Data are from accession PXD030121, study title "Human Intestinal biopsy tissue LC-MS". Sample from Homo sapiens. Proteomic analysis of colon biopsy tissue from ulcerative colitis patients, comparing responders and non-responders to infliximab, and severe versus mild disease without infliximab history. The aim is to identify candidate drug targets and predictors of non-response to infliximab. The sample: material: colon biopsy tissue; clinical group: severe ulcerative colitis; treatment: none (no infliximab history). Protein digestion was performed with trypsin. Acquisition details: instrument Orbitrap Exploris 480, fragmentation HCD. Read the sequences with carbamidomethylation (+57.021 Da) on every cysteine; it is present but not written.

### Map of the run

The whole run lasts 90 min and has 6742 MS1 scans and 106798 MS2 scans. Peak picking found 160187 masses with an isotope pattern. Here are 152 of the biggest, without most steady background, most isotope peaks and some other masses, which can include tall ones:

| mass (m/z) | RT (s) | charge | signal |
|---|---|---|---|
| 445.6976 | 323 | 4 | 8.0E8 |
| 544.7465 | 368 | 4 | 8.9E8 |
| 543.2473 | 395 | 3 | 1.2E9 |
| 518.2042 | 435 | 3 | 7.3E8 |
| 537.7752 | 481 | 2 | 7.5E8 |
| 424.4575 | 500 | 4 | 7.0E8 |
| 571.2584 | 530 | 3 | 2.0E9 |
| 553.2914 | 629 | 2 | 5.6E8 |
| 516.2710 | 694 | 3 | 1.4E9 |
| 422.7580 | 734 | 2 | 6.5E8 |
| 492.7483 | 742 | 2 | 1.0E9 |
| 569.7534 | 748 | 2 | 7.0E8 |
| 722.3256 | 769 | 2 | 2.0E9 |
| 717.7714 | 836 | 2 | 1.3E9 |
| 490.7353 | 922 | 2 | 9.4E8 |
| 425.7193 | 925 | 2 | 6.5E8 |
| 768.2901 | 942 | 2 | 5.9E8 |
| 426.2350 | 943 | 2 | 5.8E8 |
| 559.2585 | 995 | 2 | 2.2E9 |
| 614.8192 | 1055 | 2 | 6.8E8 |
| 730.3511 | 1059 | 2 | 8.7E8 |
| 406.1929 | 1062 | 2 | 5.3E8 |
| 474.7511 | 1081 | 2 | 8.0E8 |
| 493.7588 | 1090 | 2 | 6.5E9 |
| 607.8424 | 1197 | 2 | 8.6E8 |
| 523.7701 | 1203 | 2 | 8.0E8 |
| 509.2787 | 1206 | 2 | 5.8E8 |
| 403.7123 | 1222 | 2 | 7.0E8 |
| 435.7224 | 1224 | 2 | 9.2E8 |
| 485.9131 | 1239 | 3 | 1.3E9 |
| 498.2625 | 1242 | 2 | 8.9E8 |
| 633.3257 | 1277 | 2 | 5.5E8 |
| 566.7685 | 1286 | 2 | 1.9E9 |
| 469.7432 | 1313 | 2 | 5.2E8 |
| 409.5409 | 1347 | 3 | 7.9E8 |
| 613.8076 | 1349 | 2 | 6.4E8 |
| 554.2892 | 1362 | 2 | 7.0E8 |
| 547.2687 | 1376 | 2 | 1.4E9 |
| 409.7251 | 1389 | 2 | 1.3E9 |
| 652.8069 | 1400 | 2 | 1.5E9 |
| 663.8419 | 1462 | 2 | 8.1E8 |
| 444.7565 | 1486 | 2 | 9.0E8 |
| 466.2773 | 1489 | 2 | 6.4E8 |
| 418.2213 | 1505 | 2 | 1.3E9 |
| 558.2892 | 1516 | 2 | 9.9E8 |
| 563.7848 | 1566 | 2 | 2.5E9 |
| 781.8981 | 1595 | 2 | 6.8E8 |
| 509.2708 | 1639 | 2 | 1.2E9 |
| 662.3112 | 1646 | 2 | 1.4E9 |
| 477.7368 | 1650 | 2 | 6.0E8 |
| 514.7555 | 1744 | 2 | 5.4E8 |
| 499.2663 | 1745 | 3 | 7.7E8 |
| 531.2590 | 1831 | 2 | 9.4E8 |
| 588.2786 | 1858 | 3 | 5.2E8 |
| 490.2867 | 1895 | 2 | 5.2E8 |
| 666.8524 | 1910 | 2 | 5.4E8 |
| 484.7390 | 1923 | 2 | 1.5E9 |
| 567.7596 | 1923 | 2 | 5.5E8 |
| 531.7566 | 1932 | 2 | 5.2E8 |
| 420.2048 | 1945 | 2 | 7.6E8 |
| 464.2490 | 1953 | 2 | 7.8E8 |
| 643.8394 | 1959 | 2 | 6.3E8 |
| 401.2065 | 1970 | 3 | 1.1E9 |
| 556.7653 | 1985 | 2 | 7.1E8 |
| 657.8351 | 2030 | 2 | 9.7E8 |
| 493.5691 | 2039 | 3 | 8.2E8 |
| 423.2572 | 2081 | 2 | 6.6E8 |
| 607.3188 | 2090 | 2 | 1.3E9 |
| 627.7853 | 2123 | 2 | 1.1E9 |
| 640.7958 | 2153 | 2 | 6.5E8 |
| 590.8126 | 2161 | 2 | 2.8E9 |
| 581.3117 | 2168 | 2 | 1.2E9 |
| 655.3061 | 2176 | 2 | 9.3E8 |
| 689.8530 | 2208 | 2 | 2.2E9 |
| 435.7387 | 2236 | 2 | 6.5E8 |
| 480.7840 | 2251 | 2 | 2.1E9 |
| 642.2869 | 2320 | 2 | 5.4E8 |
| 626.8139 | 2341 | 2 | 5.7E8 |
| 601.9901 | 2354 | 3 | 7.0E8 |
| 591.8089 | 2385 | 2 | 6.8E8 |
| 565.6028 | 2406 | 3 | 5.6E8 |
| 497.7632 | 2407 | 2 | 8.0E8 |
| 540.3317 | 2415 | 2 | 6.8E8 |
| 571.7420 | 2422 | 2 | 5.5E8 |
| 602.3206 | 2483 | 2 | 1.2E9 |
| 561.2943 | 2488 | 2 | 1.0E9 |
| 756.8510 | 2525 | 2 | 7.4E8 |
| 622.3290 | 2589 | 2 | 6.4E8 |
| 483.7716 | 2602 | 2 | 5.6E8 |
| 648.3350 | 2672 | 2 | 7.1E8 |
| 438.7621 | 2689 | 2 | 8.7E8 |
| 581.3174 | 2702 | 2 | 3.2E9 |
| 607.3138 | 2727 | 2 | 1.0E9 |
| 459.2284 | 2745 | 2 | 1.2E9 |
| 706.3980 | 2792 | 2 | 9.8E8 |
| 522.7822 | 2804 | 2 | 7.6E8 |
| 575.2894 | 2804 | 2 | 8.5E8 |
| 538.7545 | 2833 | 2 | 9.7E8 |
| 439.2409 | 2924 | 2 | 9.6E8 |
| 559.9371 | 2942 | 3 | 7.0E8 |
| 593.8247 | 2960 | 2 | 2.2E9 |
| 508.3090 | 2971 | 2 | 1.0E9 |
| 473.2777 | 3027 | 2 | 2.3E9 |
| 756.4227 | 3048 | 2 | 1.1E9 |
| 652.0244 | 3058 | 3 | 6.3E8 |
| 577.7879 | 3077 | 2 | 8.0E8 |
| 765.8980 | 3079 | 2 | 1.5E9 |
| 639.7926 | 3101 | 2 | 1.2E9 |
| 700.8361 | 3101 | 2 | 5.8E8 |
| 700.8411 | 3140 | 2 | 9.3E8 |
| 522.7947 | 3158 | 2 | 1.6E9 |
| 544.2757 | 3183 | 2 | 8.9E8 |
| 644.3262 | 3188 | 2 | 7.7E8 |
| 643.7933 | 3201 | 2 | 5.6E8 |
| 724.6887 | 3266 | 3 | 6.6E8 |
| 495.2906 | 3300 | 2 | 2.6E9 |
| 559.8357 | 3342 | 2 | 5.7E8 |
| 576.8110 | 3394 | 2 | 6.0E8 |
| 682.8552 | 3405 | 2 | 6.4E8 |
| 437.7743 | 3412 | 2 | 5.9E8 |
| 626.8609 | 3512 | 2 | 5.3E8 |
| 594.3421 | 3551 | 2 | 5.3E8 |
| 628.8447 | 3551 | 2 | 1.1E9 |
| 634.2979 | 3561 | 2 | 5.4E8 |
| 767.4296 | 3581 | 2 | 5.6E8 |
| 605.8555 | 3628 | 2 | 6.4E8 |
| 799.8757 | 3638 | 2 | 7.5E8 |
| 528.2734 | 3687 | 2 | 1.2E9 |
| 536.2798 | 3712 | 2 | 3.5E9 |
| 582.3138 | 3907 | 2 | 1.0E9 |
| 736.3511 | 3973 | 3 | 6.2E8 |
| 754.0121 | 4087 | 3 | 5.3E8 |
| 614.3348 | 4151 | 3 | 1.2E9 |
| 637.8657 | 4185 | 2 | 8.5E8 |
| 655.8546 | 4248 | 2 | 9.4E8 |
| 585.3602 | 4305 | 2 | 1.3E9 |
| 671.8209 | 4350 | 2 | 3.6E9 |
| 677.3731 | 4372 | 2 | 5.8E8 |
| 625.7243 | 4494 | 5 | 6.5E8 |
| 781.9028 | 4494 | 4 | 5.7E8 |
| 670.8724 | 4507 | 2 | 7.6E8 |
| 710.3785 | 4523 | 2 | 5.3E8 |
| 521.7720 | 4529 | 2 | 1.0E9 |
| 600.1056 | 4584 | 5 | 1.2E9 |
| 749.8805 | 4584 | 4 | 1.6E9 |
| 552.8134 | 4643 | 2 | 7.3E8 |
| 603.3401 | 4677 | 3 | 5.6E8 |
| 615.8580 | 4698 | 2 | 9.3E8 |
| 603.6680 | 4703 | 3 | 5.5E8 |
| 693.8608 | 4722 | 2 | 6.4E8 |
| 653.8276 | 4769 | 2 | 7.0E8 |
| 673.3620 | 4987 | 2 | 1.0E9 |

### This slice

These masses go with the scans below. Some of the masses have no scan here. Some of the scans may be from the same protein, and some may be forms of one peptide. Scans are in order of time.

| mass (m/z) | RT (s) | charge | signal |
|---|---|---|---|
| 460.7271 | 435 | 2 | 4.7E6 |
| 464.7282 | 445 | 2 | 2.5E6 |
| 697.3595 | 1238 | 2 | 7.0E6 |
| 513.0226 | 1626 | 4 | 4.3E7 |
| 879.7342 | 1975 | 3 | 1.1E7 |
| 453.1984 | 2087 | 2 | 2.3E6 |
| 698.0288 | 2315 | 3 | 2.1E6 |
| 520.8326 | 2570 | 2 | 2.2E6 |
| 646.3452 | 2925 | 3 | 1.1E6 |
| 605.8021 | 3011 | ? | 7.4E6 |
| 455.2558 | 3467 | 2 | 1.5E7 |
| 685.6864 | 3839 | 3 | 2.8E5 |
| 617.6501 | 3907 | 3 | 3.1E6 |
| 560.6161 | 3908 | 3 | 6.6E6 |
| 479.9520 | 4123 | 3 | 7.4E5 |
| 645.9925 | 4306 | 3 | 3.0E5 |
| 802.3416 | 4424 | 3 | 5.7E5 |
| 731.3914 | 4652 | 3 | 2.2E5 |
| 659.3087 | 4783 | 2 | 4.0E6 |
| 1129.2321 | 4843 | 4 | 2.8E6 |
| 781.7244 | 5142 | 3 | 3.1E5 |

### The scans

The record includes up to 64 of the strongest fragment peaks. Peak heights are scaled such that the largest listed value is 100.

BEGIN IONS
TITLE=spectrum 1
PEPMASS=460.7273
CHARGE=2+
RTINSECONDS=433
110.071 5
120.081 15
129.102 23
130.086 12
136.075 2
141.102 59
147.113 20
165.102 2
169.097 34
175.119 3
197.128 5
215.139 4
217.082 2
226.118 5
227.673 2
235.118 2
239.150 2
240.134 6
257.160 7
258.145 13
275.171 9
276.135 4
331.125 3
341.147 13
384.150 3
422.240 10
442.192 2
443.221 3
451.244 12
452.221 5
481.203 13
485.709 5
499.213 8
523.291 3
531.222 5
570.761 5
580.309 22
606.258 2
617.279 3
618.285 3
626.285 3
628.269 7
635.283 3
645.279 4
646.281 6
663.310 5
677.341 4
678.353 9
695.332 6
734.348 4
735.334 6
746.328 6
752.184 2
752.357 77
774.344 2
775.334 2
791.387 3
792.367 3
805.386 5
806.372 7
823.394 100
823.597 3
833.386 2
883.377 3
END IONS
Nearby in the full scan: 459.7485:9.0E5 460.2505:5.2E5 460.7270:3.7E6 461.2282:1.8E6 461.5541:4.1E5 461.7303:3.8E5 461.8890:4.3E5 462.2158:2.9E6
Proposed peptides:
1. PAGDGTFQK, probability 99%
Assignments: 147.113 (y1) | 275.171 (y2) | 422.240 (y3) | 523.291 (y4) | 580.309 (y5) | 695.332 (y6) | 752.357 (y7) | 823.394 (y8) | 169.097 (b2) | 226.118 (b3) | 341.147 (b4) | 499.213 (b6) | 646.281 (b7) | 774.344 (b8) | 129.102 (y1-H2O) | 130.086 (y1-NH3) | 257.160 (y2-H2O) | 258.145 (y2-NH3) | 734.348 (y7-H2O) | 735.334 (y7-NH3) | 805.386 (y8-H2O) | 806.372 (y8-NH3) | 481.203 (b6-H2O) | 628.269 (b7-H2O) | 141.102 (a2) | 618.285 (a7) | 276.135 (internal FQ) | 331.125 (internal GDGT) | 120.081 (immonium F)

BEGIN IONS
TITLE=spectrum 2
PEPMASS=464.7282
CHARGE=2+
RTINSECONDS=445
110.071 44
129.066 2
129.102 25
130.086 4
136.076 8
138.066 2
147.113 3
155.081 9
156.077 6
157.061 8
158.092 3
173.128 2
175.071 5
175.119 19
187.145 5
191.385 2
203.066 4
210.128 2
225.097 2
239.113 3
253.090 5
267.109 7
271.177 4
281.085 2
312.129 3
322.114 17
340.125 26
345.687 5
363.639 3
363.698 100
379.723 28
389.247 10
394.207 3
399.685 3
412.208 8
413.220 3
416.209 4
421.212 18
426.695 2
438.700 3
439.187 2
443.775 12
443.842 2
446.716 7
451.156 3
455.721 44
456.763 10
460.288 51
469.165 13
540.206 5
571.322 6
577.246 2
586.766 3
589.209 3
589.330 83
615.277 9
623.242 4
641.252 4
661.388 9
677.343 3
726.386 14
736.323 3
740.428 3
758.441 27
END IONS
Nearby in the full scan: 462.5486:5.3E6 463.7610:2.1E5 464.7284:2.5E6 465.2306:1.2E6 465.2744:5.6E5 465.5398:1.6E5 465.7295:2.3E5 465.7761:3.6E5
Proposed peptides:
1. SDHEATLR, probability 99%
Assignments: 175.119 (y1) | 389.247 (y3) | 460.288 (y4) | 589.330 (y5) | 726.386 (y6) | 363.698 (y6 2+) | 421.212 (y7 2+) | 203.066 (b2) | 340.125 (b3) | 469.165 (b4) | 540.206 (b5) | 641.252 (b6) | 158.092 (y1-NH3) | 271.177 (y2-NH3) | 571.322 (y5-H2O) | 412.208 (y7-H2O 2+) | 322.114 (b3-H2O) | 451.156 (b4-H2O) | 623.242 (b6-H2O) | 736.323 (b7-H2O) | 175.071 (a2) | 312.129 (a3) | 455.721 (parent-H2O 2+) | 239.113 (internal HE-CO) | 267.109 (internal HE) | 110.071 (immonium H)

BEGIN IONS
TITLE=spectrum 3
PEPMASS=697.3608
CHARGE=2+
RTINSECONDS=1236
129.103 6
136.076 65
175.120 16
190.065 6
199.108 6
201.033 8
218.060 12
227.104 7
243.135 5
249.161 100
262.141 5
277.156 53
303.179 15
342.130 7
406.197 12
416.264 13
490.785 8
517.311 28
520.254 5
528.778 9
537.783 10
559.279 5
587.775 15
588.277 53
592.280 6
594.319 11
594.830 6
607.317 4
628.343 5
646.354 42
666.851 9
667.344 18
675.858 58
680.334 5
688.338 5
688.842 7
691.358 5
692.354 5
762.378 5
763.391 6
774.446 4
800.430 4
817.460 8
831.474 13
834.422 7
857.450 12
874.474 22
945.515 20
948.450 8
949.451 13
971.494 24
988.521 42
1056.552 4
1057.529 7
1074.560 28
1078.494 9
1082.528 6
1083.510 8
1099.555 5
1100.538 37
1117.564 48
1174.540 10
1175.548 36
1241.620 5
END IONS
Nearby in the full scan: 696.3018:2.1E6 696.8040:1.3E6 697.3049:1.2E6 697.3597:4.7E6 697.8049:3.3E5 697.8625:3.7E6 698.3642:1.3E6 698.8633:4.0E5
Proposed peptides:
1. YLENGK[+43.0058]ETLQR, probability 90%
Assignments: 175.120 (y1) | 303.179 (y2) | 416.264 (y3) | 517.311 (y4) | 646.354 (y5) | 817.460 (y6) | 874.474 (y7) | 988.521 (y8) | 1117.564 (y9) | 277.156 (b2) | 406.197 (b3) | 628.343 (y5-H2O) | 800.430 (y6-NH3) | 857.450 (y7-NH3) | 971.494 (y8-NH3) | 1099.555 (y9-H2O) | 1100.538 (y9-NH3) | 607.317 (y10-NH3 2+) | 249.161 (a2) | 688.842 (parent-NH3 2+) | 243.135 (internal LE) | 136.076 (immonium Y)

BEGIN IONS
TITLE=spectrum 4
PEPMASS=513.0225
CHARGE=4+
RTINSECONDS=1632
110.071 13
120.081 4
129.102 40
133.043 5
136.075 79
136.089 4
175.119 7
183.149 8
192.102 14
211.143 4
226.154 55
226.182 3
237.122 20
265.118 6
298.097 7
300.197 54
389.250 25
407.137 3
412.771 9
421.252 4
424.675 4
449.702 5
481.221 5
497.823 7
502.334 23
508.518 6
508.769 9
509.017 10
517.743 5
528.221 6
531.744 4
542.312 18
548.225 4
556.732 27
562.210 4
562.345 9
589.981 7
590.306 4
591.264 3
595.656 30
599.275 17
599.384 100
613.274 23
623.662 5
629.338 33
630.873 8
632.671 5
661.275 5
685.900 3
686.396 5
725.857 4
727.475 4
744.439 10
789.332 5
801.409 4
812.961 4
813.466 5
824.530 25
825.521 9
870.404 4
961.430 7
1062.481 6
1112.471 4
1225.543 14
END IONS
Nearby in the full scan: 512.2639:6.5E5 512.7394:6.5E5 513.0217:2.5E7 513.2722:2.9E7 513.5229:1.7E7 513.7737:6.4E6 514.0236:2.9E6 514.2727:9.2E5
Proposed peptides:
1. YTCHVQHEGLPKPLTLR, probability 99%
Assignments: 175.119 (y1) | 389.250 (y3) | 502.334 (y4) | 599.384 (y5) | 300.197 (y5 2+) | 727.475 (y6) | 824.530 (y7) | 412.771 (y7 2+) | 497.823 (y9 2+) | 562.345 (y10 2+) | 630.873 (y11 2+) | 744.439 (y13 2+) | 812.961 (y14 2+) | 542.312 (y14 3+) | 595.656 (y15 3+) | 629.338 (y16 3+) | 265.118 (b2) | 562.210 (b4) | 661.275 (b5) | 789.332 (b6) | 528.221 (b8 2+) | 1112.471 (b9) | 556.732 (b9 2+) | 1225.543 (b10) | 613.274 (b10 2+) | 725.857 (b12 2+) | 685.900 (y12-H2O 2+) | 686.396 (y12-NH3 2+) | 407.137 (b3-H2O) | 548.225 (b9-NH3 2+) | 237.122 (a2) | 508.518 (parent-H2O 4+) | 508.769 (parent-NH3 4+) | 183.149 (internal LP-CO) | 211.143 (internal LP) | 226.154 (internal PK) | 298.097 (internal CH) | 110.071 (immonium H) | 133.043 (immonium C(cam)) | 136.075 (immonium Y) | 509.017 (parent-NH3 4+ iso1) | 813.466 (y14 2+ iso1)

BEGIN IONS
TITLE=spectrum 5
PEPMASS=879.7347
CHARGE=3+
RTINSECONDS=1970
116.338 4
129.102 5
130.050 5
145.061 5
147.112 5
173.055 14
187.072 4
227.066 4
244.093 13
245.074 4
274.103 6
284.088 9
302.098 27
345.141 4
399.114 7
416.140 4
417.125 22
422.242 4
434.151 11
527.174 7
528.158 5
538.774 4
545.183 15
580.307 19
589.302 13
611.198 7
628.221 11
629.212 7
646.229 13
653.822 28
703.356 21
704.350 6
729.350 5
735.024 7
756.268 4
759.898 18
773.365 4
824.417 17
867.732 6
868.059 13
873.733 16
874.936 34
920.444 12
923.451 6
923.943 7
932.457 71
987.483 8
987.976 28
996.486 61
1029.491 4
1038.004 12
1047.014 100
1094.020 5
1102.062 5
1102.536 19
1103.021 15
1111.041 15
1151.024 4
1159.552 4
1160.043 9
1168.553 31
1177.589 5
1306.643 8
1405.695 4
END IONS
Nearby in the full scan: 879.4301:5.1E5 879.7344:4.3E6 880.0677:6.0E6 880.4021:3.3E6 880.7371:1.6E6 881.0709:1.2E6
Compared with scan 1, this peptide measures about 1716.74 Da heavier. The peaks in common include that scan's y1, y3 and y5.
Proposed peptides:
1. DGEDQTQDTELVETRPAGDGTFQK, probability 99%
Assignments: 147.112 (y1) | 422.242 (y3) | 580.307 (y5) | 920.444 (y9) | 538.774 (y10 2+) | 1177.589 (y11) | 589.302 (y11 2+) | 1306.643 (y12) | 653.822 (y12 2+) | 1405.695 (y13) | 703.356 (y13 2+) | 759.898 (y14 2+) | 824.417 (y15 2+) | 874.936 (y16 2+) | 932.457 (y17 2+) | 996.486 (y18 2+) | 1047.014 (y19 2+) | 1111.041 (y20 2+) | 1168.553 (y21 2+) | 173.055 (b2) | 302.098 (b3) | 417.125 (b4) | 545.183 (b5) | 646.229 (b6) | 129.102 (y1-H2O) | 923.451 (y17-H2O 2+) | 923.943 (y17-NH3 2+) | 987.483 (y18-H2O 2+) | 987.976 (y18-NH3 2+) | 1038.004 (y19-H2O 2+) | 1102.536 (y20-NH3 2+) | 1159.552 (y21-H2O 2+) | 1160.043 (y21-NH3 2+) | 284.088 (b3-H2O) | 399.114 (b4-H2O) | 527.174 (b5-H2O) | 528.158 (b5-NH3) | 628.221 (b6-H2O) | 145.061 (a2) | 274.103 (a3) | 873.733 (parent-H2O 3+) | 187.072 (internal GE) | 244.093 (internal DQ) | 345.141 (internal DQT)

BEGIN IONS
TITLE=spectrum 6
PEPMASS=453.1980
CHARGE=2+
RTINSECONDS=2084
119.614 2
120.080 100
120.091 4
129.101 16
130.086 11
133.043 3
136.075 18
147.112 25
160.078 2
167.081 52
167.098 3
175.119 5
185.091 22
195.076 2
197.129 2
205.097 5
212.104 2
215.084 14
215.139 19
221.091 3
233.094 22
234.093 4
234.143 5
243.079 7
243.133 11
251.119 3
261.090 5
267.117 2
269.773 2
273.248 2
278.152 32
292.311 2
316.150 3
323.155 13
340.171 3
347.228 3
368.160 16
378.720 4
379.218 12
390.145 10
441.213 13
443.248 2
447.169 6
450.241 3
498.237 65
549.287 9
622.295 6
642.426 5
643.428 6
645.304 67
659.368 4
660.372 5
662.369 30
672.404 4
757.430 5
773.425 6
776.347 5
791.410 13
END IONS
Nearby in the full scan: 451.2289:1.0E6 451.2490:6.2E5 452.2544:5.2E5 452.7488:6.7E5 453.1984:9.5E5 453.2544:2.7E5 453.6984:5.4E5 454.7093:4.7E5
Proposed peptides:
1. EMFGYMK, probability 99%
Assignments: 147.112 (y1) | 278.152 (y2) | 441.213 (y3) | 498.237 (y4) | 645.304 (y5) | 323.155 (y5 2+) | 776.347 (y6) | 261.090 (b2) | 129.101 (y1-H2O) | 130.086 (y1-NH3) | 243.079 (b2-H2O) | 390.145 (b3-H2O) | 447.169 (b4-H2O) | 233.094 (a2) | 205.097 (internal FG) | 221.091 (internal GY) | 368.160 (internal FGY) | 120.080 (immonium F) | 136.075 (immonium Y)

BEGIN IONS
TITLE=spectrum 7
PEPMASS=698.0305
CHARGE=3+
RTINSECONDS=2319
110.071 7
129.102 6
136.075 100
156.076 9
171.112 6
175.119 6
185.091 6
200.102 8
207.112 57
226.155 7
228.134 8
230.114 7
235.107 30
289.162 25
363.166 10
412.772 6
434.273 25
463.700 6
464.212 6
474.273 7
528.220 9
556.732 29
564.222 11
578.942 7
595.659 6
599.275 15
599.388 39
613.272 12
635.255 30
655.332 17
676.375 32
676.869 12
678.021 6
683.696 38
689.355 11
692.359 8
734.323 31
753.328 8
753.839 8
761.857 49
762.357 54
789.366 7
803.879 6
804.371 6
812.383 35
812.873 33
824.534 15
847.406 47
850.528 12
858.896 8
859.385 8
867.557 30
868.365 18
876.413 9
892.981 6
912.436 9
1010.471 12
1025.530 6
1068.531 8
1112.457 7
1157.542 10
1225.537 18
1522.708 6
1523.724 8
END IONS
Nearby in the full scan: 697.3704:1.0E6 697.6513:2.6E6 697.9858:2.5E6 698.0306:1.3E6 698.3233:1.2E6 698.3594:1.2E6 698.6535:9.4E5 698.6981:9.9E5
Proposed peptides:
1. YTCHVQHEGLPK[+43.0058]PLTLR, probability 40%
2. something unlisted, probability 60%
Assignments: 175.119 (y1) | 599.388 (y5) | 434.273 (y7 2+) | 463.700 (b7 2+) | 528.220 (b8 2+) | 1112.457 (b9) | 556.732 (b9 2+) | 1225.537 (b10) | 613.272 (b10 2+) | 692.359 (parent-NH3 3+) | 110.071 (immonium H) | 136.075 (immonium Y)

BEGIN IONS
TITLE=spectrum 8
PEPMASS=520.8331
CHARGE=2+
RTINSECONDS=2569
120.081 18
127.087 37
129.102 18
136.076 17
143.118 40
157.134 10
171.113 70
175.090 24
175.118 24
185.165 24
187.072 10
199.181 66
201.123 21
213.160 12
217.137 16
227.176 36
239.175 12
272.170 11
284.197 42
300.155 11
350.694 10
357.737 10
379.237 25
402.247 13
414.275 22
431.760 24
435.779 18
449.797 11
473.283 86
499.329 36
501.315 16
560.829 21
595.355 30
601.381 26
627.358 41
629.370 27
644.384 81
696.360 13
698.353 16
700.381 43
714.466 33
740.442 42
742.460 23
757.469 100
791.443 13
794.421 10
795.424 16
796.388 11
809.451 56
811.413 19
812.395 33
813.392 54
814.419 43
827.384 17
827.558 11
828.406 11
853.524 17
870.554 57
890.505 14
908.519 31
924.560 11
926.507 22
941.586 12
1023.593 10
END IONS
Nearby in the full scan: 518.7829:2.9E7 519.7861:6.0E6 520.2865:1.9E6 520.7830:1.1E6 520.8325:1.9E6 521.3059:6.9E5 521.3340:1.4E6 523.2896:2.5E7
Proposed peptides:
1. VAILK[+43.0058]ANLR, probability 90%
Assignments: 175.118 (y1) | 402.247 (y3) | 473.283 (y4) | 644.384 (y5) | 757.469 (y6) | 379.237 (y6 2+) | 870.554 (y7) | 435.779 (y7 2+) | 941.586 (y8) | 171.113 (b2) | 284.197 (b3) | 627.358 (y5-NH3) | 740.442 (y6-NH3) | 853.524 (y7-NH3) | 924.560 (y8-NH3) | 143.118 (a2)

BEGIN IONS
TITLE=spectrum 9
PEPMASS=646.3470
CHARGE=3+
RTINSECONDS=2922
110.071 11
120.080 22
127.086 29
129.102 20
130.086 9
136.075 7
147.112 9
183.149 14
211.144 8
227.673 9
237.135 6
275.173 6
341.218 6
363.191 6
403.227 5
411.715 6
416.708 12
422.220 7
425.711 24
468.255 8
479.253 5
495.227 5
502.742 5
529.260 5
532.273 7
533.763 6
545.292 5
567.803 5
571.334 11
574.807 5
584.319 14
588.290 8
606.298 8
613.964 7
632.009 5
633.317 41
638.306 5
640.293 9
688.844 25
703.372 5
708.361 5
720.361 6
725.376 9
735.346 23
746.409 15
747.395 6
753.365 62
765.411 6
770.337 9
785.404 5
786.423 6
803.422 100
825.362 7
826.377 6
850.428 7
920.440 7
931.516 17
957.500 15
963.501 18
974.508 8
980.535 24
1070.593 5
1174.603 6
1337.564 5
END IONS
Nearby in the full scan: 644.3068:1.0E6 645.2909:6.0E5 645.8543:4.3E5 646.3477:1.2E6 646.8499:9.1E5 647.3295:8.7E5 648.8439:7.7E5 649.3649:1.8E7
Proposed peptides:
1. LGGHGPSFPLK[+43.0058]GITEQQK, probability 90%
Assignments: 147.112 (y1) | 275.173 (y2) | 403.227 (y3) | 532.273 (y4) | 633.317 (y5) | 746.409 (y6) | 803.422 (y7) | 974.508 (y8) | 422.220 (b5) | 606.298 (b7) | 753.365 (b8) | 850.428 (b9) | 425.711 (b9 2+) | 963.501 (b10) | 567.803 (b11 2+) | 703.372 (b14 2+) | 129.102 (y1-H2O) | 130.086 (y1-NH3) | 785.404 (y7-H2O) | 957.500 (y8-NH3) | 479.253 (y8-NH3 2+) | 1070.593 (y9-NH3) | 584.319 (y10-NH3 2+) | 588.290 (b7-H2O) | 735.346 (b8-H2O) | 416.708 (b9-H2O 2+) | 1174.603 (b12-NH3) | 183.149 (internal PL-CO) | 211.144 (internal PL) | 110.071 (immonium H) | 120.080 (immonium F)

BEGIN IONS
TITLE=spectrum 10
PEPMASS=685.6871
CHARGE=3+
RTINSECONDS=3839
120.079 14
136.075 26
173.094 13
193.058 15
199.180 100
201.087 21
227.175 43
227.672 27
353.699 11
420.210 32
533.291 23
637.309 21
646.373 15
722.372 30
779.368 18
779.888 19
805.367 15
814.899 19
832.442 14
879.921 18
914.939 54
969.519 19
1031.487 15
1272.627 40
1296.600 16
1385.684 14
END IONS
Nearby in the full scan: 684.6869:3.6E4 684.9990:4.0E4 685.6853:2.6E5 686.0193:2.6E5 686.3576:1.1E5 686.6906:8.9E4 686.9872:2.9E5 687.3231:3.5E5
Proposed peptides:
1. ILAEADGLSTN[+0.9840]HWLIGTDK, probability 95%
Assignments: 420.210 (y4) | 533.291 (y5) | 646.373 (y6) | 832.442 (y7) | 969.519 (y8) | 1272.627 (y11) | 1385.684 (y12) | 779.368 (y14 2+) | 814.899 (y15 2+) | 914.939 (y17 2+) | 227.175 (b2) | 173.094 (y3-H2O 2+) | 199.180 (a2) | 201.087 (internal AE)

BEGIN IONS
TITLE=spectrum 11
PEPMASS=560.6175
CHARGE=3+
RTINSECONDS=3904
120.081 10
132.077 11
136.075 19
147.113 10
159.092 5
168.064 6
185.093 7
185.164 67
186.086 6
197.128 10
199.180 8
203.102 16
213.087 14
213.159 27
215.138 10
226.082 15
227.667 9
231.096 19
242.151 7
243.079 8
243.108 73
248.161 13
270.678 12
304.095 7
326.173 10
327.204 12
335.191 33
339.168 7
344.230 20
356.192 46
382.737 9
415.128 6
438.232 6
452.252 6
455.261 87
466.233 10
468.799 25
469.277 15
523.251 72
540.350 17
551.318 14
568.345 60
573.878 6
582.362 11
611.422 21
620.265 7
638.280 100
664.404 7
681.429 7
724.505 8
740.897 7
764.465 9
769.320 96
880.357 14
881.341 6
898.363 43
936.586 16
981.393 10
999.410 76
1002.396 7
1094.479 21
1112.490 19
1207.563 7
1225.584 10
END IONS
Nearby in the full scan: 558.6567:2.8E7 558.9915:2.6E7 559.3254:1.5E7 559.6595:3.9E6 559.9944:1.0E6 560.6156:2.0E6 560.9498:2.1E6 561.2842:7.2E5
Proposed peptides:
1. VINQILTEMDGMSTK, probability 99%
Assignments: 147.113 (y1) | 248.161 (y2) | 335.191 (y3) | 466.233 (y4) | 523.251 (y5) | 638.280 (y6) | 769.320 (y7) | 898.363 (y8) | 999.410 (y9) | 1112.490 (y10) | 1225.584 (y11) | 213.159 (b2) | 327.204 (b3) | 455.261 (b4) | 568.345 (b5) | 681.429 (b6) | 159.092 (y3-H2O 2+) | 620.265 (y6-H2O) | 880.357 (y8-H2O) | 881.341 (y8-NH3) | 981.393 (y9-H2O) | 1094.479 (y10-H2O) | 1207.563 (y11-H2O) | 438.232 (b4-NH3) | 551.318 (b5-NH3) | 664.404 (b6-NH3) | 764.465 (b7-H2O) | 185.164 (a2) | 540.350 (a5) | 197.128 (internal LT-H2O) | 203.102 (internal TE-CO) | 213.087 (internal TE-H2O) | 215.138 (internal LT) | 231.096 (internal TE) | 242.151 (internal QI) | 243.108 (internal NQ) | 304.095 (internal MDG) | 356.192 (internal INQ) | 469.277 (internal INQI)

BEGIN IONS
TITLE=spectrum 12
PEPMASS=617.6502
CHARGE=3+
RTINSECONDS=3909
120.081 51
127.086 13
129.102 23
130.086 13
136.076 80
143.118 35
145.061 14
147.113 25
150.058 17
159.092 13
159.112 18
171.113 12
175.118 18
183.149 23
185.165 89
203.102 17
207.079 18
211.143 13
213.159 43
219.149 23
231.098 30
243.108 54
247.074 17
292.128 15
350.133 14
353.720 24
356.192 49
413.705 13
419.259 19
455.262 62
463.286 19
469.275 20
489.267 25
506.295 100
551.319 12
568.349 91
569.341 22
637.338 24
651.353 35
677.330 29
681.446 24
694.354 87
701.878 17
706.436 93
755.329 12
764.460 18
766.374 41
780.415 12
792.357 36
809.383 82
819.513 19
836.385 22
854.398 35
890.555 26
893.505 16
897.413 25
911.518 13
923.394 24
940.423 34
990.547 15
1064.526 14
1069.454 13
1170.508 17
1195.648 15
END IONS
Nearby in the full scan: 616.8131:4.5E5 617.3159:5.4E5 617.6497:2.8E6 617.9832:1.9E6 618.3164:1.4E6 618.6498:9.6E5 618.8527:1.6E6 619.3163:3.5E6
Relative to scan 11, this peptide measures about 171.10 Da heavier. The peaks in common include scan 11's b2, b4, b5 and y1. Shifted by that mass: that scan's y2 to 419.259 (y3 here), y3 to 506.295 (y4 here), y4 to 637.338 (y5 here), y5 to 694.354 (y6 here), y6 to 809.383 (y7 here).
Proposed peptides:
1. VINQILTEMDGMSTK[+43.0058]K, probability 90%
Assignments: 147.113 (y1) | 419.259 (y3) | 506.295 (y4) | 637.338 (y5) | 694.354 (y6) | 809.383 (y7) | 940.423 (y8) | 1069.454 (y9) | 1170.508 (y10) | 213.159 (b2) | 455.262 (b4) | 568.349 (b5) | 911.518 (b8) | 129.102 (y1-H2O) | 130.086 (y1-NH3) | 489.267 (y4-NH3) | 677.330 (y6-NH3) | 792.357 (y7-NH3) | 923.394 (y8-NH3) | 551.319 (b5-NH3) | 764.460 (b7-H2O) | 893.505 (b8-H2O) | 185.165 (a2) | 203.102 (internal TE-CO) | 231.098 (internal TE) | 243.108 (internal NQ) | 247.074 (internal MD) | 356.192 (internal INQ) | 469.275 (internal INQI)

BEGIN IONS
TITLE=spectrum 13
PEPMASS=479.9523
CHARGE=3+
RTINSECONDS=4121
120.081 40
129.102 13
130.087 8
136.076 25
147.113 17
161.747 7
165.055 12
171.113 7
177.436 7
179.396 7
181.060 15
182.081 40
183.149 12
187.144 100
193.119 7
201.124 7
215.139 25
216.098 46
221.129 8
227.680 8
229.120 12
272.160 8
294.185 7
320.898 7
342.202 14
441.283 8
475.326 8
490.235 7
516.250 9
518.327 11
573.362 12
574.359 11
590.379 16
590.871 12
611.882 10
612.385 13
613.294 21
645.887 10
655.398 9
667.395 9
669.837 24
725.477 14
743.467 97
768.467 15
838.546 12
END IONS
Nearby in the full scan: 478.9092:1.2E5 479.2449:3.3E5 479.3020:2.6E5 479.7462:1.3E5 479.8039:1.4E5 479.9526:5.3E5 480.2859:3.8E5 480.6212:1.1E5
Proposed peptides:
1. SQLDIIIHSLK[+43.0058]K, probability 65%
2. something unlisted, probability 35%
Assignments: 147.113 (y1) | 518.327 (y4) | 768.467 (y6) | 441.283 (y7 2+) | 611.882 (y10 2+) | 216.098 (b2) | 129.102 (y1-H2O) | 130.087 (y1-NH3) | 667.395 (y11-NH3 2+) | 612.385 (y10 2+ iso1)

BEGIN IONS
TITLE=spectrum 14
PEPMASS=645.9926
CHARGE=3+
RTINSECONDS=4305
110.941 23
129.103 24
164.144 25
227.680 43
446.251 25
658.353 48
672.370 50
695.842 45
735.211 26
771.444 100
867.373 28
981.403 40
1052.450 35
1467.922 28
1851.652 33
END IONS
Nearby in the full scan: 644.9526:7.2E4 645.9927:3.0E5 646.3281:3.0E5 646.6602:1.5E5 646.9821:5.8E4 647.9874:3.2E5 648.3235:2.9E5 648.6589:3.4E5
Proposed peptides:
1. LPSGAVFVIANSCVEMNK, probability 90%
Assignments: 867.373 (y7) | 981.403 (y8) | 1052.450 (y9) | 672.370 (b7) | 771.444 (b8) | 129.103 (y1-H2O)

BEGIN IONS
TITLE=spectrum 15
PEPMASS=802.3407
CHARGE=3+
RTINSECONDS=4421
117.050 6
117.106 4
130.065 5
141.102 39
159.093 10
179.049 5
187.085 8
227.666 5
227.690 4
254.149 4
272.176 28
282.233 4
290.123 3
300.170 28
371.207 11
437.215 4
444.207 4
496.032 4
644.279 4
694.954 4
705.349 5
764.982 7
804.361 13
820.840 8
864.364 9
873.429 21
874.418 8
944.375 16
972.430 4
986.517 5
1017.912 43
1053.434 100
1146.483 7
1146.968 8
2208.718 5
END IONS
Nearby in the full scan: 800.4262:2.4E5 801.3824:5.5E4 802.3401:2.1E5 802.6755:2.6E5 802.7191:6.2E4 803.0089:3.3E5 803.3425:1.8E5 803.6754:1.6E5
Proposed peptides: no confident match

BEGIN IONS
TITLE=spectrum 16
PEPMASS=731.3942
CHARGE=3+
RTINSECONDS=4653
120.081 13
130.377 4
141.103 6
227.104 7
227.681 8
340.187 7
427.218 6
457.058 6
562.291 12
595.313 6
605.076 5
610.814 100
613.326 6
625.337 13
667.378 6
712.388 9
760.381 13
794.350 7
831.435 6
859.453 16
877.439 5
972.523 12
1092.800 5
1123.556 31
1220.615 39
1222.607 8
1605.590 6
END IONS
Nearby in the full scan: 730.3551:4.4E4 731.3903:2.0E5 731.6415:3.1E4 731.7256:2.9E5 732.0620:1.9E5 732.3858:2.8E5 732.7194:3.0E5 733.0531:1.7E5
Proposed peptides:
1. VPELSSVFLPPCAQLLHER, probability 90%
Assignments: 667.378 (y5) | 1123.556 (y9) | 562.291 (y9 2+) | 1220.615 (y10) | 610.814 (y10 2+) | 877.439 (y15 2+) | 613.326 (b6) | 712.388 (b7) | 859.453 (b8) | 972.523 (b9) | 595.313 (b6-H2O) | 340.187 (internal PEL) | 427.218 (internal PELS) | 120.081 (immonium F)

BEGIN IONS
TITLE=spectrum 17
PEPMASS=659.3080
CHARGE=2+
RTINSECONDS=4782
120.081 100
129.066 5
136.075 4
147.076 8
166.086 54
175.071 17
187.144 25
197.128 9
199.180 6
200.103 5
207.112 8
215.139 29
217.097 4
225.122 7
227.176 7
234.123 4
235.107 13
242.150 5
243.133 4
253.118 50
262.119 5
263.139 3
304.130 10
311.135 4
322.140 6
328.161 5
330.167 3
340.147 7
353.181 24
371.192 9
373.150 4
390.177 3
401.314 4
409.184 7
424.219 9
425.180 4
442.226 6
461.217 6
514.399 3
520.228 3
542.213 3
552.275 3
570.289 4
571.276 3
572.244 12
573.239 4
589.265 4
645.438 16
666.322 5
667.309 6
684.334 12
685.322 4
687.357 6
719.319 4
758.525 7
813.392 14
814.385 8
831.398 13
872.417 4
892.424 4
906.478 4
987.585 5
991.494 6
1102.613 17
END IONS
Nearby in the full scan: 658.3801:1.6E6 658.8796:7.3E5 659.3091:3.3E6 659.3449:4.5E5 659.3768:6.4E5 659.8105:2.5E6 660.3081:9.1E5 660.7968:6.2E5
Proposed peptides:
1. EIQAQNFFSSF, probability 99%
Assignments: 166.086 (y1) | 253.118 (y2) | 340.147 (y3) | 243.133 (b2) | 371.192 (b3) | 442.226 (b4) | 570.289 (b5) | 684.334 (b6) | 831.398 (b7) | 235.107 (y2-H2O) | 322.140 (y3-H2O) | 225.122 (b2-H2O) | 353.181 (b3-H2O) | 424.219 (b4-H2O) | 552.275 (b5-H2O) | 666.322 (b6-H2O) | 667.309 (b6-NH3) | 813.392 (b7-H2O) | 215.139 (a2) | 147.076 (internal SS-CO) | 175.071 (internal SS) | 200.103 (internal QA) | 234.123 (internal NF-CO) | 242.150 (internal IQ) | 262.119 (internal NF) | 328.161 (internal QAQ) | 390.177 (internal QNF) | 409.184 (internal NFF) | 120.081 (immonium F)

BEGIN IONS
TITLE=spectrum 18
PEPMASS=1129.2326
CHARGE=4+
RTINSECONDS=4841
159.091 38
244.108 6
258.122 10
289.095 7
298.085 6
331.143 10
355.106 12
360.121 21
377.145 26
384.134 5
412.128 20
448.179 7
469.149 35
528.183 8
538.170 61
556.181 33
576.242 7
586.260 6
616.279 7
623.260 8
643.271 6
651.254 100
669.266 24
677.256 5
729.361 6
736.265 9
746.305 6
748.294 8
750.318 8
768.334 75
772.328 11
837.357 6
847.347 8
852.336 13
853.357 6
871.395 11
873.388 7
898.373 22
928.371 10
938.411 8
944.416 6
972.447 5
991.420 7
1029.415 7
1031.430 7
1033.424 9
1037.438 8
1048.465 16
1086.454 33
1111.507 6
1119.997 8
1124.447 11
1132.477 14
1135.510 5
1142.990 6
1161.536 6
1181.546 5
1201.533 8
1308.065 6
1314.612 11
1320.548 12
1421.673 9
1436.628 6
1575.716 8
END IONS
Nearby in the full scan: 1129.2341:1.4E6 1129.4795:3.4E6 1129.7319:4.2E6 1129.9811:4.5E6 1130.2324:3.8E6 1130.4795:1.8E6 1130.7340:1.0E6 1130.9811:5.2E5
Proposed peptides: no confident match

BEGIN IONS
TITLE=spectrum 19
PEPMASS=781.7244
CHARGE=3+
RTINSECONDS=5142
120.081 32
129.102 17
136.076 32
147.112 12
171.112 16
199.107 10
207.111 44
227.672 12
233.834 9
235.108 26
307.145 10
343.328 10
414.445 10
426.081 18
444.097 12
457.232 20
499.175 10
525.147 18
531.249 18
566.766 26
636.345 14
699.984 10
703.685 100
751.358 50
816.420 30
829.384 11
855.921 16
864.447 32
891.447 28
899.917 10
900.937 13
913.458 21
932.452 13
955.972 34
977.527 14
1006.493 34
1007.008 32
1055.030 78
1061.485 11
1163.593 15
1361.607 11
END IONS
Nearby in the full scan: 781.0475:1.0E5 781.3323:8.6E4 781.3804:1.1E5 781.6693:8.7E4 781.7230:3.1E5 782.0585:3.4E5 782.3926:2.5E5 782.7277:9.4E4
Proposed peptides:
1. YAPTEAQLNAVDALIDSMSLAK plus a sodium ion in place of a proton (+21.982 Da), site not determined, probability 40%
2. something unlisted, probability 60%
Assignments: 147.112 (y1) | 636.345 (y6) | 751.358 (y7) | 864.447 (y8) | 977.527 (y9) | 855.921 (y16 2+) | 891.447 (y17 2+) | 955.972 (y18 2+) | 1006.493 (y19 2+) | 1055.030 (y20 2+) | 703.685 (y20 3+) | 235.108 (b2) | 129.102 (y1-H2O) | 207.111 (a2) | 171.112 (internal AV) | 199.107 (internal PT) | 136.076 (immonium Y)

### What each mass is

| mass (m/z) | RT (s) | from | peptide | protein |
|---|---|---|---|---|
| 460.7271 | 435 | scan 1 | PAGDGTFQK | HLA-A (or a close relative) |
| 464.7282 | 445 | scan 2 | SDHEATLR | HLA-A (or a close relative) |
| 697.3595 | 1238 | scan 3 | YLENGK[+43.0058]ETLQR | HLA-A (or a close relative) |
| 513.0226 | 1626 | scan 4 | YTCHVQHEGLPKPLTLR | HLA-A (or a close relative) |
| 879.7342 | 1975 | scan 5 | DGEDQTQDTELVETRPAGDGTFQK | HLA-A (or a close relative) |
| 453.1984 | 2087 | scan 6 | EMFGYMK | NDUFC2 (or a close relative) |
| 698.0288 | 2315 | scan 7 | YTCHVQHEGLPK[+43.0058]PLTLR (only a guess) | HLA-A (or a close relative), if the peptide is right |
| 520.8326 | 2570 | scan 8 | VAILK[+43.0058]ANLR | VCP |
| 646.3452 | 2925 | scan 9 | LGGHGPSFPLK[+43.0058]GITEQQK | XRCC5 |
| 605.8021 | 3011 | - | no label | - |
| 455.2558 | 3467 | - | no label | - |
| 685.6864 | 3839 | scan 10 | ILAEADGLSTN[+0.9840]HWLIGTDK | NAGK |
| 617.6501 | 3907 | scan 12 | VINQILTEMDGMSTK[+43.0058]K | VCP |
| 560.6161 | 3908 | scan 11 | VINQILTEMDGMSTK | VCP |
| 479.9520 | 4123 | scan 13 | SQLDIIIHSLK[+43.0058]K (uncertain) | XRCC5, if the peptide is right |
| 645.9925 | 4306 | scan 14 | LPSGAVFVIANSCVEMNK | GALK2 |
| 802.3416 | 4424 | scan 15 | no label | - |
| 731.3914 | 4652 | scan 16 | VPELSSVFLPPCAQLLHER | AP1G2 |
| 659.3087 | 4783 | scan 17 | EIQAQNFFSSF | NAGK |
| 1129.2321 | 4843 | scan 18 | no label | - |
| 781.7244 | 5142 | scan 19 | YAPTEAQLNAVDALIDSMSLAK + a sodium ion in place of a proton (+21.982 Da) (site open) (only a guess) | XRCC5, if the peptide is right |

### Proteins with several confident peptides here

- Scans 1, 2, 3, 4 and 5: 5 peptides of HLA class I histocompatibility antigen, A alpha chain (HLA-A, P04439). These scans cover residues 195-205, 219-226, 244-267 and 281-297 of its 365 residues. Each could also come from a close relative. Scan 7 may belong here too.
- Scans 8, 11 and 12: 3 peptides of Transitional endoplasmic reticulum ATPase (VCP, P55072). These scans cover residues 600-615 and 654-662 of its 806 residues.
- Scans 10 and 17: 2 peptides of N-acetyl-D-glucosamine kinase (NAGK, Q9UJ70). These scans cover residues 26-44 and 292-302 of its 344 residues.